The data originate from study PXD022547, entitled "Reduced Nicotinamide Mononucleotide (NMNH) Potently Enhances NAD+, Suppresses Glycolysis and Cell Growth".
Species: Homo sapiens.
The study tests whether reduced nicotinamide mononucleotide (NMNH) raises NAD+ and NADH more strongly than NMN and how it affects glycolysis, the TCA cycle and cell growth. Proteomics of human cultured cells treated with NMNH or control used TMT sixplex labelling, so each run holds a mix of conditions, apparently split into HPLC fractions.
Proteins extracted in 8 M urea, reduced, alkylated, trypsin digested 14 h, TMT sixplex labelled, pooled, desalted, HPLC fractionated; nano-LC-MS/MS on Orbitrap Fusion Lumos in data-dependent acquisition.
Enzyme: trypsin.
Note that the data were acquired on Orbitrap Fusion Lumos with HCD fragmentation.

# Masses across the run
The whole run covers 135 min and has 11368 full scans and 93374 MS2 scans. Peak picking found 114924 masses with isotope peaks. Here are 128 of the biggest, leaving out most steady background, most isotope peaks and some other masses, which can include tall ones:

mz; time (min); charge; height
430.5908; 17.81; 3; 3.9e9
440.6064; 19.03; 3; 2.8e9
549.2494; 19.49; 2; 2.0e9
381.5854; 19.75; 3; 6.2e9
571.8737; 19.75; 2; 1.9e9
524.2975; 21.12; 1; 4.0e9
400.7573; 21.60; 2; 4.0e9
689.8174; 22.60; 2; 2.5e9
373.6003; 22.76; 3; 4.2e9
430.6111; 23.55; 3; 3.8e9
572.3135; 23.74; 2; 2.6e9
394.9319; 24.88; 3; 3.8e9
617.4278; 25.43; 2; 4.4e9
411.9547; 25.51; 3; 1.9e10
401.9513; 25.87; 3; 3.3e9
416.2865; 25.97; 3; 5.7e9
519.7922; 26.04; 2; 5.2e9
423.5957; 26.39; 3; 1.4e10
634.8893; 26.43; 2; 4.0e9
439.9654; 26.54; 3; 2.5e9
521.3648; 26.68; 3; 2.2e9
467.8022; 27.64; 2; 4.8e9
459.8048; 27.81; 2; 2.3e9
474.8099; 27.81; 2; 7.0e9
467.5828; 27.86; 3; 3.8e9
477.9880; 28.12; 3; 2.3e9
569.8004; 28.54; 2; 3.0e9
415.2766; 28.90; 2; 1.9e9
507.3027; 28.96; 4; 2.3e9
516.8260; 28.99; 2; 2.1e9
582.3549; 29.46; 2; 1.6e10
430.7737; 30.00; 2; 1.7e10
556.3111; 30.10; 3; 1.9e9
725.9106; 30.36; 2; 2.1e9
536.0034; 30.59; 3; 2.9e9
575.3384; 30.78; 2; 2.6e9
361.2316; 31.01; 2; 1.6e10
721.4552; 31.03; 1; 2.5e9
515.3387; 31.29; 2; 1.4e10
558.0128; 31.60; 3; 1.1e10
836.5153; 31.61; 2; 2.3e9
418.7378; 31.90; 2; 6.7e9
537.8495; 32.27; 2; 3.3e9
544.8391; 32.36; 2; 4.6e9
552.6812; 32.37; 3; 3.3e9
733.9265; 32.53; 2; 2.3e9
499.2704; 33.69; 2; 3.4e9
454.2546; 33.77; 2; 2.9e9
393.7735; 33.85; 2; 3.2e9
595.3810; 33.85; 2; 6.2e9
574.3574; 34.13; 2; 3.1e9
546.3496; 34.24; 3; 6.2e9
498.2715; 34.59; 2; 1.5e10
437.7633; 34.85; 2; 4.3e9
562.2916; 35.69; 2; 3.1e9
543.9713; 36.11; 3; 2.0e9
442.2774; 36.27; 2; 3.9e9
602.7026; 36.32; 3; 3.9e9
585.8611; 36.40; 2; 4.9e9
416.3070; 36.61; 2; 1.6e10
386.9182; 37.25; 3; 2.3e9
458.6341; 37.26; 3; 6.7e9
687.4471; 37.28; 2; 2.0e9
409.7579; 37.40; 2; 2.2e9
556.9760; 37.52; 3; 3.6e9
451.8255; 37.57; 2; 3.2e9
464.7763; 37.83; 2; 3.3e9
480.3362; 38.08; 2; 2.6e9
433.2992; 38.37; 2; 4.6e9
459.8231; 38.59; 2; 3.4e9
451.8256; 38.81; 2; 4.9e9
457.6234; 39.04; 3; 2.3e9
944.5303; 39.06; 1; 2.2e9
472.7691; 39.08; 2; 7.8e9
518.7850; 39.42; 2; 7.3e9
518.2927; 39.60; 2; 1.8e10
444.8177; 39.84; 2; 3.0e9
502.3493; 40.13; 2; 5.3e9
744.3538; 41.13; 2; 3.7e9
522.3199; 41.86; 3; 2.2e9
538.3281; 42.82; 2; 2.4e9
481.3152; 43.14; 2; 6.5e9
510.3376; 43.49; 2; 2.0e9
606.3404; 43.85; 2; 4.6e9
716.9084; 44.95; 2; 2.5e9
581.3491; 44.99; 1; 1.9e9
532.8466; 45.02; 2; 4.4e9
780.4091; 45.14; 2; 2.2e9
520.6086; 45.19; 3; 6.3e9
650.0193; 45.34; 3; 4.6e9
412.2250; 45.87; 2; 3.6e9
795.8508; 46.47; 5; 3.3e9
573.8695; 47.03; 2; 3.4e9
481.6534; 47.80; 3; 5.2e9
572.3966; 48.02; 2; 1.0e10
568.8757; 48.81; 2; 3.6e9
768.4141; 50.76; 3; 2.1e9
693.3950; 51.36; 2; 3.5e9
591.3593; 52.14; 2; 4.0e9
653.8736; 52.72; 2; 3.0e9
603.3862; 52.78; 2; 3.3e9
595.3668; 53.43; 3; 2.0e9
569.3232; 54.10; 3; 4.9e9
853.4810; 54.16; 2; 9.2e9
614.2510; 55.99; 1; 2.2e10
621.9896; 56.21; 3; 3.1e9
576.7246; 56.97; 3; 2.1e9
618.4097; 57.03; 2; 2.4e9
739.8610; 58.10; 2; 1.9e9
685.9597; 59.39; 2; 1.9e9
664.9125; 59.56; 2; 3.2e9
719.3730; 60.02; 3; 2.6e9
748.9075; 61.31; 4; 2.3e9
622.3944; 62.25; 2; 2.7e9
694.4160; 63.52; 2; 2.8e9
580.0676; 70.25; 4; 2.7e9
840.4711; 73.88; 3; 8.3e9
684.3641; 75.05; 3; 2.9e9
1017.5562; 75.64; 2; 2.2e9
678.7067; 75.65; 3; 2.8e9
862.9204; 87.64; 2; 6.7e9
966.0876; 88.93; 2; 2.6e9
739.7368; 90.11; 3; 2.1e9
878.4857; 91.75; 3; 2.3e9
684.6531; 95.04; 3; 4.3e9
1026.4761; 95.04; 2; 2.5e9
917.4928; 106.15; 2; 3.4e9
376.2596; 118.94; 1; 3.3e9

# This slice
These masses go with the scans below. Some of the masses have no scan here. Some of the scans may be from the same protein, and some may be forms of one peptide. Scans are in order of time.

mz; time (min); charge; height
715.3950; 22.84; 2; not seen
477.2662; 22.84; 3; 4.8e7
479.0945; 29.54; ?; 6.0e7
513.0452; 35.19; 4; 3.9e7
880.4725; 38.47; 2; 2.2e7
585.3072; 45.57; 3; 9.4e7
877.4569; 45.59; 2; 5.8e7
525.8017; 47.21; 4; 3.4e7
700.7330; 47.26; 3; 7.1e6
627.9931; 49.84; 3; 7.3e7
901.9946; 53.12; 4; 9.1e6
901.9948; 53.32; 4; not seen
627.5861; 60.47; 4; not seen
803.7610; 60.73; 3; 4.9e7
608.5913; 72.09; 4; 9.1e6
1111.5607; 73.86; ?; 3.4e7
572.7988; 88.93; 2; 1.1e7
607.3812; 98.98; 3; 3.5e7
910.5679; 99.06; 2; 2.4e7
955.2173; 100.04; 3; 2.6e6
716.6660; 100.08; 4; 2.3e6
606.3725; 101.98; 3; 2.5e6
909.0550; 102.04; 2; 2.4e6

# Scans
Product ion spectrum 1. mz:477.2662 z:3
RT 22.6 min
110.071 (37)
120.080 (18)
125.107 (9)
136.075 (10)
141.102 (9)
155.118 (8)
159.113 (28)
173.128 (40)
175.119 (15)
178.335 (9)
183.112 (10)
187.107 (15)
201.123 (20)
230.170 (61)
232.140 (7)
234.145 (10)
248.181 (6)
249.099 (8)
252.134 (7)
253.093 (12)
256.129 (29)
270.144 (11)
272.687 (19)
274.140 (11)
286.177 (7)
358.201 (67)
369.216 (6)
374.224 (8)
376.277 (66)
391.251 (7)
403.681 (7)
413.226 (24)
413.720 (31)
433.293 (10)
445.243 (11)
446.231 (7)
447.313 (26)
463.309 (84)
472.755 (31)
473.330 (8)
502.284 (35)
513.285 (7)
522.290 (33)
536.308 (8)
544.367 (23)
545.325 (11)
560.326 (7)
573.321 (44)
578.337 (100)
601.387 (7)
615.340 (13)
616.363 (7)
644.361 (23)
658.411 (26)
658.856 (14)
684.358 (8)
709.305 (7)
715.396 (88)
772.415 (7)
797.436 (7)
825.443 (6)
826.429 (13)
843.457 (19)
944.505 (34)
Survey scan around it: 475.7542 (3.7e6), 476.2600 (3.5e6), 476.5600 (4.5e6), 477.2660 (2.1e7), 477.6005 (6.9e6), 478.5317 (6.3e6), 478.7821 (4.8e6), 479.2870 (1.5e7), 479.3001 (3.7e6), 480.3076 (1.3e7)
What each peak is: 376.277 y_1 +K(tmt), 463.309 y_2 +S, 578.337 y_3 +D, 358.201 y_4^2 +H, 843.457 y_5 +Q, 944.505 y_6 +T, 472.755 y_6^2, 522.290 y_7^2 +V, 615.340 y_9^2 +SV, 658.856 y_10^2 +S, 201.123 b_2 +LS, 715.396 b_7, 560.326 y_3-18, 825.443 y_5-18, 826.429 y_5-17, 413.226 y_5-18^2, 413.720 y_5-17^2, 513.285 y_7-18^2, 183.112 b_2-18, 270.144 b_3-18, 369.216 b_4-18, 173.128 a_2, 159.113 internal SV-28, 187.107 internal SV, 253.093 internal HD, 256.129 internal SSV-18, 274.140 internal SSV, 286.177 internal SVV, 110.071 H immonium, 230.170 tag ion
Best hit: LSSVVTQHDSK(tmt) (confidence 99%)
Protein: Tyrosine--tRNA ligase, cytoplasmic (YARS1, P54577)

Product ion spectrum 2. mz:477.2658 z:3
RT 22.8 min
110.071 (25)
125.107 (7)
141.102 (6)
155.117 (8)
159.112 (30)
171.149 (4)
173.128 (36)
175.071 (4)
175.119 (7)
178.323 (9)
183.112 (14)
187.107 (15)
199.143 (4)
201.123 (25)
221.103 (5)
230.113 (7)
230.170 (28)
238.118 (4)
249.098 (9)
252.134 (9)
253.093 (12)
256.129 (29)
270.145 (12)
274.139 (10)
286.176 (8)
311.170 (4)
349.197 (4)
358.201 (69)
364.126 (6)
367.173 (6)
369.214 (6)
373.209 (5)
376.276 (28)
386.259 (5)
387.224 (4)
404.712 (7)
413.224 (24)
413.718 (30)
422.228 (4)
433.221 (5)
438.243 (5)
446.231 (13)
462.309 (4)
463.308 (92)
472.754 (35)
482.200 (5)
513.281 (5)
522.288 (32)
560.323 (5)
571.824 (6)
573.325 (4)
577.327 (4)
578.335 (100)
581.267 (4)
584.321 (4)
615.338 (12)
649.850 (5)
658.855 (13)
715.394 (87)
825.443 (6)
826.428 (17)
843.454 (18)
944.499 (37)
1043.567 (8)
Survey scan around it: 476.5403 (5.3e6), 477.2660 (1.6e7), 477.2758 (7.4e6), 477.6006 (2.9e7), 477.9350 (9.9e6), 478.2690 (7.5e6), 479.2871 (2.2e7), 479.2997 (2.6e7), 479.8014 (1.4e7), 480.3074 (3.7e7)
Same precursor as scan 1 and at about the same time. The peaks in common include that scan's y_3, y_4^2, y_5, y_6, y_6^2, y_7^2, y_9^2 and y_10^2.
What each peak is: 376.276 y_1 +K(tmt), 463.308 y_2 +S, 578.335 y_3 +D, 358.201 y_4^2 +H, 843.454 y_5 +Q, 422.228 y_5^2, 944.499 y_6 +T, 472.754 y_6^2, 1043.567 y_7 +V, 522.288 y_7^2, 571.824 y_8^2 +V, 615.338 y_9^2 +S, 658.855 y_10^2 +S, 201.123 b_2 +LS, 387.224 b_4 +SV, 715.394 b_7 +VTQ, 560.323 y_3-18, 349.197 y_4-18^2, 825.443 y_5-18, 826.428 y_5-17, 413.224 y_5-18^2, 413.718 y_5-17^2, 513.281 y_7-18^2, 649.850 y_10-18^2, 183.112 b_2-18, 270.145 b_3-18, 369.214 b_4-18, 173.128 a_2, 159.112 internal SV-28, 171.149 internal VV-28, 175.071 internal SS, 187.107 internal SV, 199.143 internal VV, 230.113 internal TQ, 253.093 internal HD, 256.129 internal SSV-18, 274.139 internal SSV, 286.176 internal SVV, 367.173 internal TQH, 373.209 internal SSVV, 482.200 internal TQHD, 110.071 H immonium, 230.170 tag ion
Best hit: LSSVVTQHDSK(tmt) (confidence 99%)
Protein: Tyrosine--tRNA ligase, cytoplasmic (YARS1, P54577)

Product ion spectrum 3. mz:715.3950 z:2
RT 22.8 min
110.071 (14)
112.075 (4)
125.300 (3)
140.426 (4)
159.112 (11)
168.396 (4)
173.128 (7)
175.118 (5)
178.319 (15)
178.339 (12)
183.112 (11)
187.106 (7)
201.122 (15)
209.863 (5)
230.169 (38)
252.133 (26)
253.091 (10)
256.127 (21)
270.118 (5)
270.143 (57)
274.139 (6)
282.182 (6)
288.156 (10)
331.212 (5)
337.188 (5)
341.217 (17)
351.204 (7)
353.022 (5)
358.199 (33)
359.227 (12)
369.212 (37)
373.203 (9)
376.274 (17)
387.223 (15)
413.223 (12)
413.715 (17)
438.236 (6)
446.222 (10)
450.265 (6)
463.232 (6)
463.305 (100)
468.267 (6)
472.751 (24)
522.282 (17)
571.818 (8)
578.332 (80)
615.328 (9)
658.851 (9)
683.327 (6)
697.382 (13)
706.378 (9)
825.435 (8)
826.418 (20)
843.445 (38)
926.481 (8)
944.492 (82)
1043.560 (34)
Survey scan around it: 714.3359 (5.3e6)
Same neutral mass as scan 2, in a different charge state and at about the same time. Shared peaks include scan 2's y_5, y_6, y_6^2, y_7, y_7^2, y_8^2, y_9^2 and y_10^2.
What each peak is: 376.274 y_1 +K(tmt), 463.305 y_2 +S, 578.332 y_3 +D, 843.445 y_5 +QH, 944.492 y_6 +T, 472.751 y_6^2, 1043.560 y_7 +V, 522.282 y_7^2, 571.818 y_8^2 +V, 615.328 y_9^2 +S, 658.851 y_10^2 +S, 201.122 b_2 +LS, 288.156 b_3 +S, 387.223 b_4 +V, 825.435 y_5-18, 826.418 y_5-17, 413.223 y_5-18^2, 413.715 y_5-17^2, 926.481 y_6-18, 183.112 b_2-18, 270.143 b_3-18, 369.212 b_4-18, 697.382 b_7-18, 173.128 a_2, 359.227 a_4, 706.378 prec-18^2, 159.112 internal SV-28, 187.106 internal SV, 253.091 internal HD, 256.127 internal SSV-18, 274.139 internal SSV, 373.203 internal SSVV, 110.071 H immonium, 230.169 tag ion
Best hit: LSSVVTQHDSK(tmt) (confidence 99%)
Protein: Tyrosine--tRNA ligase, cytoplasmic (YARS1, P54577)

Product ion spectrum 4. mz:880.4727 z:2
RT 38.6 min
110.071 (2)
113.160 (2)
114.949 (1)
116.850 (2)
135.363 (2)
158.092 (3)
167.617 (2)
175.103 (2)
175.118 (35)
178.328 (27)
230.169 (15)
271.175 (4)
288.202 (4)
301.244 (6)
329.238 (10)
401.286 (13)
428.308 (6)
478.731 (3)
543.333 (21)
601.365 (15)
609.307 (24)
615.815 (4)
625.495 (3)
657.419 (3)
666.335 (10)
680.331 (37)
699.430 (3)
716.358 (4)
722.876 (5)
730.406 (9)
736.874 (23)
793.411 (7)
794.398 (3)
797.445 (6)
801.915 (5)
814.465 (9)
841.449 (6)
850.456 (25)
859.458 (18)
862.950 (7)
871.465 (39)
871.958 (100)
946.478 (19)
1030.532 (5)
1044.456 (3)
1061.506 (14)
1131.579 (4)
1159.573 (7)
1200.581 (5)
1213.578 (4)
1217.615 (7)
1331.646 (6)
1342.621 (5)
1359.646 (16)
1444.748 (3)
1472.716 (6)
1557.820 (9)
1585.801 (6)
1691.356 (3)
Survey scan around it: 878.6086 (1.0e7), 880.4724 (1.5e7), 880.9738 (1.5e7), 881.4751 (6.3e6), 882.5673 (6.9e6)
What each peak is: 175.118 y_1 +R, 288.202 y_2 +I, 401.286 y_3 +I, 601.365 y_5 +AE, 730.406 y_6 +E, 859.458 y_7 +E, 946.478 y_8 +S, 1061.506 y_9 +D, 1217.615 y_10 +R, 609.307 y_10^2, 716.358 y_12^2 +VD, 329.238 b_1 +(tmt)-V, 428.308 b_2 +V, 543.333 b_3 +D, 699.430 b_4 +R, 814.465 b_5 +D, 1030.532 b_7 +SE, 1159.573 b_8 +E, 615.815 b_9^2 +A, 1359.646 b_10 +E, 680.331 b_10^2, 736.874 b_11^2 +I, 1585.801 b_12 +I, 793.411 b_12^2, 158.092 y_1-17, 271.175 y_2-17, 841.449 y_7-18, 1200.581 y_10-17, 1213.578 b_9-17, 1342.621 b_10-17, 301.244 a_1, 1131.579 a_8, 1557.820 a_12, 871.465 prec-18^2, 871.958 prec-17^2, 230.169 tag ion
Best hit: (tmt)-VVDRDSEEAEIIR (confidence 99%)
Protein: Poly [ADP-ribose] polymerase 1 (PARP1, P09874)

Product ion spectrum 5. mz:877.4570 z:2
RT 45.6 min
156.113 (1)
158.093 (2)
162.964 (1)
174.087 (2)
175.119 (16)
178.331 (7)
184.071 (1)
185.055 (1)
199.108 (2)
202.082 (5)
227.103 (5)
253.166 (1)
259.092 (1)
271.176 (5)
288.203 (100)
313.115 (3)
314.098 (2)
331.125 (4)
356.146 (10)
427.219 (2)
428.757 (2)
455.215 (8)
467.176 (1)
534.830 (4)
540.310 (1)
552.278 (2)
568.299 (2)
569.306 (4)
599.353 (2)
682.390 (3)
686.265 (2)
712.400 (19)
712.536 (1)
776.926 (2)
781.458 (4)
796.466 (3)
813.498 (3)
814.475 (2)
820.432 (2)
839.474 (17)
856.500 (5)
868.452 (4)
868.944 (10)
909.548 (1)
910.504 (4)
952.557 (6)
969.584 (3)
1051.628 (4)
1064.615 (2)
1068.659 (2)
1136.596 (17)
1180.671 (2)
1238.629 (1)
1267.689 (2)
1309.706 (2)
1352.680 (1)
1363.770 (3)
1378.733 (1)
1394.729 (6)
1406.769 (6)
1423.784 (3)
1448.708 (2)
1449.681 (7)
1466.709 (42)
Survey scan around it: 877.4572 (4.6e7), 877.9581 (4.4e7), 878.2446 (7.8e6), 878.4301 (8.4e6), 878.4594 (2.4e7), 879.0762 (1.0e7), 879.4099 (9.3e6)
What each peak is: 175.119 y_1 +R, 288.203 y_2 +I, 856.500 y_7, 428.757 y_7^2, 969.584 y_8 +I, 1068.659 y_9 +V, 534.830 y_9^2, 599.353 y_10^2 +E, 1423.784 y_12 +PE, 712.400 y_12^2, 776.926 y_13^2 +E, 820.432 y_14^2 +S, 202.082 b_2 +NS, 331.125 b_3 +E, 686.265 b_6 +PEE, 1466.709 b_13, 158.093 y_1-17, 271.176 y_2-17, 839.474 y_7-17, 952.557 y_8-17, 1051.628 y_9-17, 1180.671 y_10-17, 1309.706 y_11-17, 1406.769 y_12-17, 184.071 b_2-18, 185.055 b_2-17, 313.115 b_3-18, 314.098 b_3-17, 1448.708 b_13-18, 1449.681 b_13-17, 174.087 a_2, 868.452 prec-18^2, 868.944 prec-17^2, 199.108 internal EP-28, 227.103 internal EP, 259.092 internal EE, 356.146 internal EPE, 455.215 internal PEEV, 568.299 internal PEEVI, 569.306 internal PSRLD, 682.390 internal PSRLDI
Best hit: NSEPEEVIPSRLDIR (confidence 99%)
Protein: Tyrosine--tRNA ligase, cytoplasmic (YARS1, P54577)

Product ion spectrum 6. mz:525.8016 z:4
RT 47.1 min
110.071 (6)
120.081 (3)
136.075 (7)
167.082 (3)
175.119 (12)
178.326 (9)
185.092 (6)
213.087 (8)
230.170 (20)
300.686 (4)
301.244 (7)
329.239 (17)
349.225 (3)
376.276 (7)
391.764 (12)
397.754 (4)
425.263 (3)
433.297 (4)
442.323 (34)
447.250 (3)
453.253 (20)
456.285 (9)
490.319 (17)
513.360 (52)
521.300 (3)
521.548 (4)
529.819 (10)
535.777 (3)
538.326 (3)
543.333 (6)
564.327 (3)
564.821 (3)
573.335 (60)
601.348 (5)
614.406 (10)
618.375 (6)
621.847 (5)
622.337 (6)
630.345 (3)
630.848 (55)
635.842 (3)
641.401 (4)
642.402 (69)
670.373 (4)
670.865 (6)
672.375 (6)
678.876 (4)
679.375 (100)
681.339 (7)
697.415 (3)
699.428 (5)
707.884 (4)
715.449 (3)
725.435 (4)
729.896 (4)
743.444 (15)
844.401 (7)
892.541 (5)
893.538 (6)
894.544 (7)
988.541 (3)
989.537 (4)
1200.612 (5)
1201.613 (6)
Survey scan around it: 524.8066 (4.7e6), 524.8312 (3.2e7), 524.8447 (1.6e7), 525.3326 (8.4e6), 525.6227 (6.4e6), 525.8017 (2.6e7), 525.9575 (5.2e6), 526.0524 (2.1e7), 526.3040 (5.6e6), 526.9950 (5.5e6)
What each peak is: 175.119 y_1 +R, 425.263 y_3 +HI, 391.764 y_4^2 +K(tmt), 456.285 y_5^2 +E, 529.819 y_6^2 +F, 573.335 y_7^2 +S, 630.848 y_8^2 +D, 679.375 y_9^2 +P, 453.253 y_9^3, 729.896 y_10^2 +T, 329.239 b_1 +(tmt)-V, 442.323 b_2 +L, 513.360 b_3 +A, 642.402 b_4 +E, 743.444 b_5 +T, 894.544 y_5-17, 564.327 y_7-18^2, 564.821 y_7-17^2, 621.847 y_8-18^2, 622.337 y_8-17^2, 670.373 y_9-18^2, 670.865 y_9-17^2, 725.435 b_5-18, 301.244 a_1, 614.406 a_4, 521.300 prec-18^4, 521.548 prec-17^4, 185.092 internal PD-28, 213.087 internal PD, 110.071 H immonium, 120.081 F immonium, 230.170 tag ion
Best hit: (tmt)-VLAETPDSFEK(tmt)HIR (confidence 99%)
Protein: Nuclear pore complex protein Nup88 (NUP88, Q99567)

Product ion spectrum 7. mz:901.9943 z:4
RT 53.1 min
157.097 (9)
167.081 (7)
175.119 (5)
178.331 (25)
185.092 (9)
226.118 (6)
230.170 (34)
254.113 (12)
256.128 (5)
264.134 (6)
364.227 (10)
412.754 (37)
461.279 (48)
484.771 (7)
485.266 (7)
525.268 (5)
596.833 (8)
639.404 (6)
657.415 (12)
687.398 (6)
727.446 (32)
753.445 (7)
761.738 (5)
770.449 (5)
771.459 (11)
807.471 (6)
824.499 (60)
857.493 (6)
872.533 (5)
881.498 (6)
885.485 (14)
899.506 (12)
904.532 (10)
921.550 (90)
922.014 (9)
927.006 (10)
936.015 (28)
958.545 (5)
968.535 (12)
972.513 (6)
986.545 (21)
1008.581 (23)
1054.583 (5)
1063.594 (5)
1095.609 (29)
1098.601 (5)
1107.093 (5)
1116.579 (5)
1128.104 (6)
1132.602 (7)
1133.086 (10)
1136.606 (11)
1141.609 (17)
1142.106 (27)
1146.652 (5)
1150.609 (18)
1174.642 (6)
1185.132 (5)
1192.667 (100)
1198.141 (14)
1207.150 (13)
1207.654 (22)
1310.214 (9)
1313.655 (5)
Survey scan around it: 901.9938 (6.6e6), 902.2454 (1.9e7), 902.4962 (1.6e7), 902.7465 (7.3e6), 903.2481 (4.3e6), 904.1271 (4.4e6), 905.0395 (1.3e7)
What each peak is: 175.119 y_1 +R, 727.446 y_6, 364.227 y_6^2, 824.499 y_7 +P, 412.754 y_7^2, 921.550 y_8 +P, 461.279 y_8^2, 1008.581 y_9 +S, 1095.609 y_10 +S, 1192.667 y_11 +P, 596.833 y_11^2, 1310.214 y_23^2, 657.415 b_4, 771.459 b_5 +N, 899.506 b_6 +Q, 986.545 b_7 +S, 936.015 b_13^2, 1107.093 b_17^2, 1150.609 b_18^2 +S, 1207.150 b_19^2 +L, 807.471 y_7-17, 904.532 y_8-17, 639.404 b_4-18, 753.445 b_5-18, 881.498 b_6-18, 968.535 b_7-18, 484.771 b_7-18^2, 485.266 b_7-17^2, 927.006 b_13-18^2, 1141.609 b_18-18^2, 1142.106 b_18-17^2, 1198.141 b_19-18^2, 958.545 a_7, 157.097 internal SP-28, 167.081 internal SP-18, 185.092 internal SP, 226.118 internal PQ, 256.128 internal PAS, 687.398 internal K(tmt)NQS, 885.485 internal PTEAEK(tmt), 230.170 tag ion, 1207.654 b_19^2 13C
Best hit: EGLK(tmt)NQSPTEAEK(tmt)PASSSLPSSPPPQLLTR (confidence 99%)
Protein: Nuclear pore complex protein Nup88 (NUP88, Q99567)

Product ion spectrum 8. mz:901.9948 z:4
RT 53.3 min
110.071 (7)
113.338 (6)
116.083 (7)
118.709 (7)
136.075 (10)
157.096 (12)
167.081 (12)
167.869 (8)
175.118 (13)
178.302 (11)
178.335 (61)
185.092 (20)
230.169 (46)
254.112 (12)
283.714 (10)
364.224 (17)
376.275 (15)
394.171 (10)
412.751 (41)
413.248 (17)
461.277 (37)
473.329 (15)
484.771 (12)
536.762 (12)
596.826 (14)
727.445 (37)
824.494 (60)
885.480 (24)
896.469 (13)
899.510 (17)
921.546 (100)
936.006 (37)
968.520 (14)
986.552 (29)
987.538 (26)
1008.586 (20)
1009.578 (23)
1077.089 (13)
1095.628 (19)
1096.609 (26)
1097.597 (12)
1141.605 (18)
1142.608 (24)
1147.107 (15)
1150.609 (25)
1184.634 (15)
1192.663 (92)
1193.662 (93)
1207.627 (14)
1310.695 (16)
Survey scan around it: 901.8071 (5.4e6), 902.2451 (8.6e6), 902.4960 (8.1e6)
Same precursor as scan 7 and at about the same time. The peaks in common include scan 7's y_7, y_7^2, y_8, y_8^2, y_9, y_10, y_11 and y_11^2.
What each peak is: 175.118 y_1 +R, 727.445 y_6, 364.224 y_6^2, 824.494 y_7 +P, 412.751 y_7^2, 921.546 y_8 +P, 461.277 y_8^2, 1008.586 y_9 +S, 1095.628 y_10 +S, 1192.663 y_11 +P, 596.826 y_11^2, 899.510 b_6, 986.552 b_7 +S, 1184.634 b_9 +PT, 936.006 b_13^2, 1150.609 b_18^2, 968.520 b_7-18, 484.771 b_7-18^2, 1141.605 b_18-18^2, 157.096 internal SP-28, 167.081 internal SP-18, 185.092 internal SP, 885.480 internal PTEAEK(tmt), 230.169 tag ion, 1193.662 y_11 13C
Best hit: EGLK(tmt)NQSPTEAEK(tmt)PASSSLPSSPPPQLLTR (confidence 90%)
Protein: Nuclear pore complex protein Nup88 (NUP88, Q99567)

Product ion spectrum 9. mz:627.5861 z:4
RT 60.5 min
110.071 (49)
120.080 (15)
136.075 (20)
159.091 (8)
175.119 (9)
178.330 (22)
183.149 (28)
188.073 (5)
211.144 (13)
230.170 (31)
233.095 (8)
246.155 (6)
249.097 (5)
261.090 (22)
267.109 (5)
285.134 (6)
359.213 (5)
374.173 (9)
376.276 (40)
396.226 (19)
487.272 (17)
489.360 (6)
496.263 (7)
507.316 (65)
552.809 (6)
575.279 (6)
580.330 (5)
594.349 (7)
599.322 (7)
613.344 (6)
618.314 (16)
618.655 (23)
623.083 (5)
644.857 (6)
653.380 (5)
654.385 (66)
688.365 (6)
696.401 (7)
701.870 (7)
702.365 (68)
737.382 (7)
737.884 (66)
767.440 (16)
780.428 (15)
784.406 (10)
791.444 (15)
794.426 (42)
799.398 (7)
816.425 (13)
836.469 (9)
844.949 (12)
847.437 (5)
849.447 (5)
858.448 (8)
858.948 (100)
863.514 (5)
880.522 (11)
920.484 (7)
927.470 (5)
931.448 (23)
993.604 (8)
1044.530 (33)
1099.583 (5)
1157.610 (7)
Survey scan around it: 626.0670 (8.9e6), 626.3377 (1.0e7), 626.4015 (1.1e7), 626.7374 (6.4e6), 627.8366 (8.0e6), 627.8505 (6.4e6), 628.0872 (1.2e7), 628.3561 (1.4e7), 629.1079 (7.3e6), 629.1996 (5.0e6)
What each peak is: 376.276 y_1 +K(tmt), 507.316 y_2 +M, 654.385 y_3 +F, 791.444 y_4 +H, 396.226 y_4^2, 920.484 y_5 +E, 552.809 y_7^2 +AI, 359.213 b_1 +(tmt)-E, 487.272 b_2 +Q, 618.314 b_3 +M, 580.330 b_6^2 +PSK(tmt), 644.857 b_7^2 +E, 702.365 b_8^2 +D, 737.884 b_9^2 +A, 794.426 b_10^2 +I, 858.948 b_11^2 +E, 927.470 b_12^2 +H, 618.655 b_12^3, 623.083 prec-18^4, 249.097 internal EH-18, 267.109 internal EH, 285.134 internal HF, 110.071 H immonium, 120.080 F immonium, 230.170 tag ion
Best hit: (tmt)-EQMPSK(tmt)EDAIEHFMK(tmt) (confidence 99%)
Protein: Poly [ADP-ribose] polymerase 1 (PARP1, P09874)

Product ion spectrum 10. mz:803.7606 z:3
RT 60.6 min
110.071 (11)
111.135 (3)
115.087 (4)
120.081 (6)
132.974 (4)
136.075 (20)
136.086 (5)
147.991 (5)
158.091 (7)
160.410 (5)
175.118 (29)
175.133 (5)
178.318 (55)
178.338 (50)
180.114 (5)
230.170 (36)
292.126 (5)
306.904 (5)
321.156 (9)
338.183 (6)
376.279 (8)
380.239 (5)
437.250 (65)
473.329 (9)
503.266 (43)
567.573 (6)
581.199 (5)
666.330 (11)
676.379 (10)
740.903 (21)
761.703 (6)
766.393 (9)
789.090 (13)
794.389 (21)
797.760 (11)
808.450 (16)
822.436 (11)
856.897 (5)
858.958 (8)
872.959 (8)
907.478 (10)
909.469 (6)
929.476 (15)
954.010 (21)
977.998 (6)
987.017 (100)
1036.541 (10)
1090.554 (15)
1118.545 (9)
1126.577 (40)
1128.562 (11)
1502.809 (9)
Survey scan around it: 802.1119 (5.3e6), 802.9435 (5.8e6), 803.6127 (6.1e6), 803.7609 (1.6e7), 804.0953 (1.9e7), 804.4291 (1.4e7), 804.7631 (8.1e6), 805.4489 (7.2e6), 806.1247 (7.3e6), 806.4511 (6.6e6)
What each peak is: 175.118 y_1 +R, 338.183 y_2 +Y, 437.250 y_3 +V, 929.476 y_7, 1502.809 y_10 +SK(tmt)E, 808.450 y_11^2 +L, 954.010 y_13^2 +YQ, 503.266 b_3 +(tmt)-GTD, 666.330 b_4 +Y, 794.389 b_5 +Q, 907.478 b_6 +L, 676.379 b_8^2 +SK(tmt), 740.903 b_9^2 +E, 822.436 b_10^2 +Y, 872.959 b_11^2 +T, 987.017 b_13^2 +LD, 1036.541 b_14^2 +V, 158.091 y_1-17, 321.156 y_2-17, 977.998 b_13-18^2, 766.393 a_5, 797.760 prec-18^3, 136.075 Y immonium, 230.170 tag ion
Best hit: (tmt)-GTDYQLSK(tmt)EYTLDVYR (confidence 99%)
Protein: Tyrosine--tRNA ligase, cytoplasmic (YARS1, P54577)

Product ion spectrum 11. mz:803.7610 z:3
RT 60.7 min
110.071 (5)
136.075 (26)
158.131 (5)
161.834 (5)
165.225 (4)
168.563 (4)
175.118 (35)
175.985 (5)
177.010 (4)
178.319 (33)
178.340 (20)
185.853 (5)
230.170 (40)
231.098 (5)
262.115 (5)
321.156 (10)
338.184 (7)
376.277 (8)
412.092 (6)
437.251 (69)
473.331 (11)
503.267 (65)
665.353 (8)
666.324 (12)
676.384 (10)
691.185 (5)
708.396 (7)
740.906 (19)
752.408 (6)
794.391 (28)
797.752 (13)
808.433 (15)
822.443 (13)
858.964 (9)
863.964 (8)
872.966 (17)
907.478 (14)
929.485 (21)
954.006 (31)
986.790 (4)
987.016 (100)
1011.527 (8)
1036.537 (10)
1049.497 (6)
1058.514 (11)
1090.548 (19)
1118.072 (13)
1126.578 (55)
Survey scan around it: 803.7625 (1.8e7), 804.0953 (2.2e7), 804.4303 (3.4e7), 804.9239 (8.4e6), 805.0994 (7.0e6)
Same precursor as scan 10 and at about the same time. Shared peaks include scan 10's b_13^2, b_14^2, y_1, y_2, y_3, y_7, y_11^2 and y_13^2.
What each peak is: 175.118 y_1 +R, 338.184 y_2 +Y, 437.251 y_3 +V, 665.353 y_5 +LD, 929.485 y_7 +YT, 1058.514 y_8 +E, 708.396 y_9^2 +K(tmt), 808.433 y_11^2 +LS, 954.006 y_13^2 +YQ, 1011.527 y_14^2 +D, 503.267 b_3 +(tmt)-GTD, 666.324 b_4 +Y, 794.391 b_5 +Q, 907.478 b_6 +L, 676.384 b_8^2 +SK(tmt), 740.906 b_9^2 +E, 822.443 b_10^2 +Y, 872.966 b_11^2 +T, 987.016 b_13^2 +LD, 1036.537 b_14^2 +V, 1118.072 b_15^2 +Y, 321.156 y_2-17, 863.964 b_11-18^2, 797.752 prec-18^3, 136.075 Y immonium, 230.170 tag ion
Best hit: (tmt)-GTDYQLSK(tmt)EYTLDVYR (confidence 99%)
Protein: Tyrosine--tRNA ligase, cytoplasmic (YARS1, P54577)

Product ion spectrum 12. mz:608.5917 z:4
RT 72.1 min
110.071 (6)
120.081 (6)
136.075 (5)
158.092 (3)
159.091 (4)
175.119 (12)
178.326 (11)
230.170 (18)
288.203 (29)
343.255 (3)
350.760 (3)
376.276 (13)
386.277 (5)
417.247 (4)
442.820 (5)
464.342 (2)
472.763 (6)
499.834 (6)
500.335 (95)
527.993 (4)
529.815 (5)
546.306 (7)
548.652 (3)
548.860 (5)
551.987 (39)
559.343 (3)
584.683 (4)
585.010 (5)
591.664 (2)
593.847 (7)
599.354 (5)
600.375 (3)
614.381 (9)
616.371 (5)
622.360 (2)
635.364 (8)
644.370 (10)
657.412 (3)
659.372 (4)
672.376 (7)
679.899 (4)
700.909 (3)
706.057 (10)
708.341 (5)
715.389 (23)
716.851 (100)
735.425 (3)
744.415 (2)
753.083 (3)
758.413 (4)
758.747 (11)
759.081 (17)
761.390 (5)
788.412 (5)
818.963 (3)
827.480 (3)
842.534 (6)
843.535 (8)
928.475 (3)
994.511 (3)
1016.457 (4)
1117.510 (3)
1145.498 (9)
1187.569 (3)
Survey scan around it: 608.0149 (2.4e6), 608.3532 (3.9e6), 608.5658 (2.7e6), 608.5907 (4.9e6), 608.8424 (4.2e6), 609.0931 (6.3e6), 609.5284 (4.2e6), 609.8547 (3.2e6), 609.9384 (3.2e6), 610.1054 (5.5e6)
What each peak is: 175.119 y_1 +R, 288.203 y_2 +L, 417.247 y_3 +E, 659.372 y_5 +IE, 788.412 y_6 +E, 472.763 y_7^2 +R, 716.851 y_11^2, 343.255 b_1 +(tmt)-L, 350.760 b_2^2 +K(tmt), 386.277 b_3^2 +A, 442.820 b_4^2 +L, 500.335 b_5^2 +D, 548.860 b_6^2 +P, 614.381 b_7^2 +M, 679.899 b_8^2 +M, 744.415 b_9^2 +E, 548.652 b_10^3 +R, 591.664 b_11^3 +E, 672.376 b_13^3 +IE, 715.389 b_14^3 +E, 753.083 b_15^3 +L, 158.092 y_1-17, 1187.569 y_9-17, 708.341 y_11-17^2, 657.412 internal K(tmt)ALD, 230.170 tag ion
Best hit: (tmt)-LK(tmt)ALDPMMEREIEELR (confidence 99%)
Protein: Serine/threonine-protein kinase 3 (STK3, Q13188)

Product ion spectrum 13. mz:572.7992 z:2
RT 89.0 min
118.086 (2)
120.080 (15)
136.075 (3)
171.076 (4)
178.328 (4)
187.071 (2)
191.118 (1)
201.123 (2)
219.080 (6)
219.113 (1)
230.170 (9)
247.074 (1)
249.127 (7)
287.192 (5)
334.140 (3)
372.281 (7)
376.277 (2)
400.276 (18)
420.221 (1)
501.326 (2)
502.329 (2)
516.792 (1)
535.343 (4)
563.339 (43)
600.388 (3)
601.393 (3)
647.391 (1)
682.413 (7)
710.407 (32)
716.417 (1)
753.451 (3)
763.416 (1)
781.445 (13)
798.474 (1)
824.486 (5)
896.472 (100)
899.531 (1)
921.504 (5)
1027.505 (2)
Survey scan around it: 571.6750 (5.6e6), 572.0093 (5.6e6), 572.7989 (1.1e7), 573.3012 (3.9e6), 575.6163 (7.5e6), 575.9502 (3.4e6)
What each peak is: 118.086 y_1 +V, 249.127 y_2 +M, 287.192 b_1 +(tmt)-G, 400.276 b_2 +I, 563.339 b_3 +Y, 710.407 b_4 +F, 781.445 b_5 +A, 896.472 b_6 +D, 1027.505 b_7 +M, 372.281 a_2, 535.343 a_3, 682.413 a_4, 753.451 a_5, 187.071 internal AD, 191.118 internal FA-28, 219.080 internal DM-28, 219.113 internal FA, 247.074 internal DM, 334.140 internal FAD, 120.080 F immonium, 136.075 Y immonium, 230.170 tag ion
Best hit: (tmt)-GIYFADMV (confidence 99%)
Protein: Poly [ADP-ribose] polymerase 1 (PARP1, P09874)

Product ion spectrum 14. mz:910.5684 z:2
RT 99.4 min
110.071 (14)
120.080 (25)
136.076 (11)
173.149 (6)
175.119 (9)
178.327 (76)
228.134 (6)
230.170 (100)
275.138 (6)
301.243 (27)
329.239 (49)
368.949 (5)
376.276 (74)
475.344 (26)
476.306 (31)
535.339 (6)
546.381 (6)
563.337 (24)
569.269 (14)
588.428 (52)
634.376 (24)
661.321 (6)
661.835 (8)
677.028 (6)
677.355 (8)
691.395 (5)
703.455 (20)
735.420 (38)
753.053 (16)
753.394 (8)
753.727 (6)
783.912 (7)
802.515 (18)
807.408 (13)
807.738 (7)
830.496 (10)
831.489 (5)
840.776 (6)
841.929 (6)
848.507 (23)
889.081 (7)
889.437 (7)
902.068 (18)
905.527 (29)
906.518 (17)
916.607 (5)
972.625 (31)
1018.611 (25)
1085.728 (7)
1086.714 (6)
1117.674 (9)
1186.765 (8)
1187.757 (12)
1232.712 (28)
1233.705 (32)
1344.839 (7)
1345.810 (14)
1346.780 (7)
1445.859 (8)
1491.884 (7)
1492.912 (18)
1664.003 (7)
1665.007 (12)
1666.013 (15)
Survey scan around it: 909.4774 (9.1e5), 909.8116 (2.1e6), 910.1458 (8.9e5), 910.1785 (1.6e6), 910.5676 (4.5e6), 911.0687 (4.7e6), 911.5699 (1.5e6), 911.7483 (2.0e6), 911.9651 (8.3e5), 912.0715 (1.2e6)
What each peak is: 376.276 y_1 +K(tmt), 475.344 y_2 +V, 588.428 y_3 +I, 703.455 y_4 +D, 802.515 y_5 +V, 972.625 y_7 +GL, 1186.765 y_9 +TL, 1344.839 y_11 +SA, 1491.884 y_12 +F, 329.239 b_1 +(tmt)-V, 476.306 b_2 +F, 563.337 b_3 +S, 634.376 b_4 +A, 735.420 b_5 +T, 848.507 b_6 +L, 905.527 b_7 +G, 1018.611 b_8 +L, 1117.674 b_9 +V, 1232.712 b_10 +D, 830.496 b_6-18, 301.243 a_1, 535.339 a_3, 120.080 F immonium, 230.170 tag ion, 1233.705 b_10 13C
Best hit: (tmt)-VFSATLGLVDIVK(tmt) (confidence 99%)
Protein: Poly [ADP-ribose] polymerase 1 (PARP1, P09874)

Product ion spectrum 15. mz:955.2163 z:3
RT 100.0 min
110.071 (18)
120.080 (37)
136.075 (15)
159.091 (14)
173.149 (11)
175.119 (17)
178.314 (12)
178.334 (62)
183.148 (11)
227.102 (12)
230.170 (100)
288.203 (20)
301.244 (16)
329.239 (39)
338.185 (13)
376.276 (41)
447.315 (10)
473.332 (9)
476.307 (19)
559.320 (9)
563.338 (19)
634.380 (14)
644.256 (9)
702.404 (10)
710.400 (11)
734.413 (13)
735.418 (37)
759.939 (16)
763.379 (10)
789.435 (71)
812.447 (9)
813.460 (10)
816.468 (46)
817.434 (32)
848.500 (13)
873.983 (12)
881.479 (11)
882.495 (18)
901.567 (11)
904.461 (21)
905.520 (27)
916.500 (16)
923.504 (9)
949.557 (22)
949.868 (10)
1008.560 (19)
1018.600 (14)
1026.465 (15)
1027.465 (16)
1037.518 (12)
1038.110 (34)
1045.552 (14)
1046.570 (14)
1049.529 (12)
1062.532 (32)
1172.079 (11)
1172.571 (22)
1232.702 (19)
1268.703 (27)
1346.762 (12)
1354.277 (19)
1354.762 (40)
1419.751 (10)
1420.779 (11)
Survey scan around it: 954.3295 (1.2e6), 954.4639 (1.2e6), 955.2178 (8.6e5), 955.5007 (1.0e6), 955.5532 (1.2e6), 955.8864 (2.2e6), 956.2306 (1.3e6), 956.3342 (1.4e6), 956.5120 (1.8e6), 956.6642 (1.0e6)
Relative to scan 14, the neutral mass is about 1043.50 Da heavier. Shared peaks include that scan's b_3, b_4, b_5, b_6, b_7, b_8, b_10 and y_1.
What each peak is: 376.276 y_1 +K(tmt), 702.404 y_3 +YY, 789.435 y_4 +S, 904.461 y_5 +N(deam), 1062.532 y_7 +GT, 710.400 y_8^2 +K(tmt), 759.939 y_9^2 +V, 816.468 y_10^2 +I, 873.983 y_11^2 +D, 923.504 y_12^2 +V, 1008.560 y_14^2 +GL, 329.239 b_1 +(tmt)-V, 476.307 b_2 +F, 563.338 b_3 +S, 634.380 b_4 +A, 735.418 b_5 +T, 848.500 b_6 +L, 905.520 b_7 +G, 1018.600 b_8 +L, 1232.702 b_10 +VD, 901.567 b_13^2 +IVK(tmt), 1038.110 b_16^2 +GTN(deam), 301.244 a_1, 949.557 prec-17^3, 120.080 F immonium, 136.075 Y immonium, 230.170 tag ion
Best hit: (tmt)-VFSATLGLVDIVK(tmt)GTN(deam)SYYK(tmt) (confidence 99%)
Protein: Poly [ADP-ribose] polymerase 1 (PARP1, P09874)

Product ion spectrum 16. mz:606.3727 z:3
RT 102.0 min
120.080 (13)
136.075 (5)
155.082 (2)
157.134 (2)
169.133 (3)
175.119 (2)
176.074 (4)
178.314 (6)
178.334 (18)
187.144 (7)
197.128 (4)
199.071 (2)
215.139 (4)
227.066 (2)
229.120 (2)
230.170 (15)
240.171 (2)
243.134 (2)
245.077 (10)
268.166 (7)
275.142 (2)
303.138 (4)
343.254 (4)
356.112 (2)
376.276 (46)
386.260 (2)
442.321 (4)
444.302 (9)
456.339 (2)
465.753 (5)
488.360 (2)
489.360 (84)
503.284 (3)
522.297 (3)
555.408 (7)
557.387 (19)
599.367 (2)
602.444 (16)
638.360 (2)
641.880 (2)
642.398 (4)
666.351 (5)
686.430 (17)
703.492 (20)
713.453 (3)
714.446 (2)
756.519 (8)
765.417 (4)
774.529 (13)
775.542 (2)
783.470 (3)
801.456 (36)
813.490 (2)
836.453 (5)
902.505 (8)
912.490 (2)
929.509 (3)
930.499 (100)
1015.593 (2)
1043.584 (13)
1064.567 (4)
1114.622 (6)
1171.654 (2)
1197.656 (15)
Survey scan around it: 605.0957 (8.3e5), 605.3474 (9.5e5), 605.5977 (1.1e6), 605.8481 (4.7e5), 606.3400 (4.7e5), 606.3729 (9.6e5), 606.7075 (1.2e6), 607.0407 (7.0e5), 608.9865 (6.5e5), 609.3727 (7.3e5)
What each peak is: 376.276 y_1 +K(tmt), 489.360 y_2 +L, 602.444 y_3 +I, 703.492 y_4 +T, 774.529 y_5 +A, 444.302 b_2 +(tmt)-TL, 557.387 b_3 +I, 686.430 b_4 +E, 801.456 b_5 +D, 930.499 b_6 +E, 1043.584 b_7 +I, 1114.622 b_8 +A, 756.519 y_5-18, 912.490 b_6-18, 1197.656 b_9-18, 902.505 a_6, 1015.593 a_7, 187.144 internal TI-28, 197.128 internal TI-18, 215.139 internal TI, 227.066 internal ED-18, 243.134 internal IE, 245.077 internal ED, 230.170 tag ion
Best hit: (tmt)-TLIEDEIATILK(tmt) (confidence 99%)
Protein: Serine/threonine-protein kinase 3 (STK3, Q13188)

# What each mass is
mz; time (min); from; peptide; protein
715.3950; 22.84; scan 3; LSSVVTQHDSK(tmt); YARS1
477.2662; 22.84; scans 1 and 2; LSSVVTQHDSK(tmt); YARS1
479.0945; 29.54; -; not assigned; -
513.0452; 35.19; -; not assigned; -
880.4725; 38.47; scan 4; (tmt)-VVDRDSEEAEIIR; PARP1
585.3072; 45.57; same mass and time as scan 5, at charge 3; NSEPEEVIPSRLDIR; YARS1
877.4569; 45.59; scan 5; NSEPEEVIPSRLDIR; YARS1
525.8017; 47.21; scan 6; (tmt)-VLAETPDSFEK(tmt)HIR; NUP88
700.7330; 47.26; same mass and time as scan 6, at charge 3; (tmt)-VLAETPDSFEK(tmt)HIR; NUP88
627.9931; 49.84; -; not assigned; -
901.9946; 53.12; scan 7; EGLK(tmt)NQSPTEAEK(tmt)PASSSLPSSPPPQLLTR; NUP88
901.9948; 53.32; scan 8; EGLK(tmt)NQSPTEAEK(tmt)PASSSLPSSPPPQLLTR; NUP88
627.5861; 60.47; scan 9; (tmt)-EQMPSK(tmt)EDAIEHFMK(tmt); PARP1
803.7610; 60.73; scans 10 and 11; (tmt)-GTDYQLSK(tmt)EYTLDVYR; YARS1
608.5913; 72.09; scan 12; (tmt)-LK(tmt)ALDPMMEREIEELR; STK3
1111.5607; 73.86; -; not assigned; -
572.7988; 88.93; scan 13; (tmt)-GIYFADMV; PARP1
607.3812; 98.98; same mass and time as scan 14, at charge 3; (tmt)-VFSATLGLVDIVK(tmt); PARP1
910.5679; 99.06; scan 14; (tmt)-VFSATLGLVDIVK(tmt); PARP1
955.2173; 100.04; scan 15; (tmt)-VFSATLGLVDIVK(tmt)GTN(deam)SYYK(tmt); PARP1
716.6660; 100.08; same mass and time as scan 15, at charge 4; (tmt)-VFSATLGLVDIVK(tmt)GTN(deam)SYYK(tmt); PARP1
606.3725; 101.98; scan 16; (tmt)-TLIEDEIATILK(tmt); STK3
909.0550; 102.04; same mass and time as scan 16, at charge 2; (tmt)-TLIEDEIATILK(tmt); STK3

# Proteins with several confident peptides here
- Scans 1, 2, 3, 5, 10 and 11: 3 peptides of Tyrosine--tRNA ligase, cytoplasmic (YARS1, P54577). These scans cover residues 120-146 and 357-371 of its 528 residues.
- Scans 4, 9, 13, 14 and 15: 5 peptides of Poly [ADP-ribose] polymerase 1 (PARP1, P09874). These scans cover residues 552-571, 602-616, 803-815 and 894-901 of its 1014 residues.
- Scans 6, 7 and 8: 2 peptides of Nuclear pore complex protein Nup88 (NUP88, Q99567). These scans cover residues 29-58 and 521-534 of its 741 residues.
- Scans 12 and 16: 2 peptides of Serine/threonine-protein kinase 3 (STK3, Q13188). These scans cover residues 117-128 and 452-467 of its 491 residues.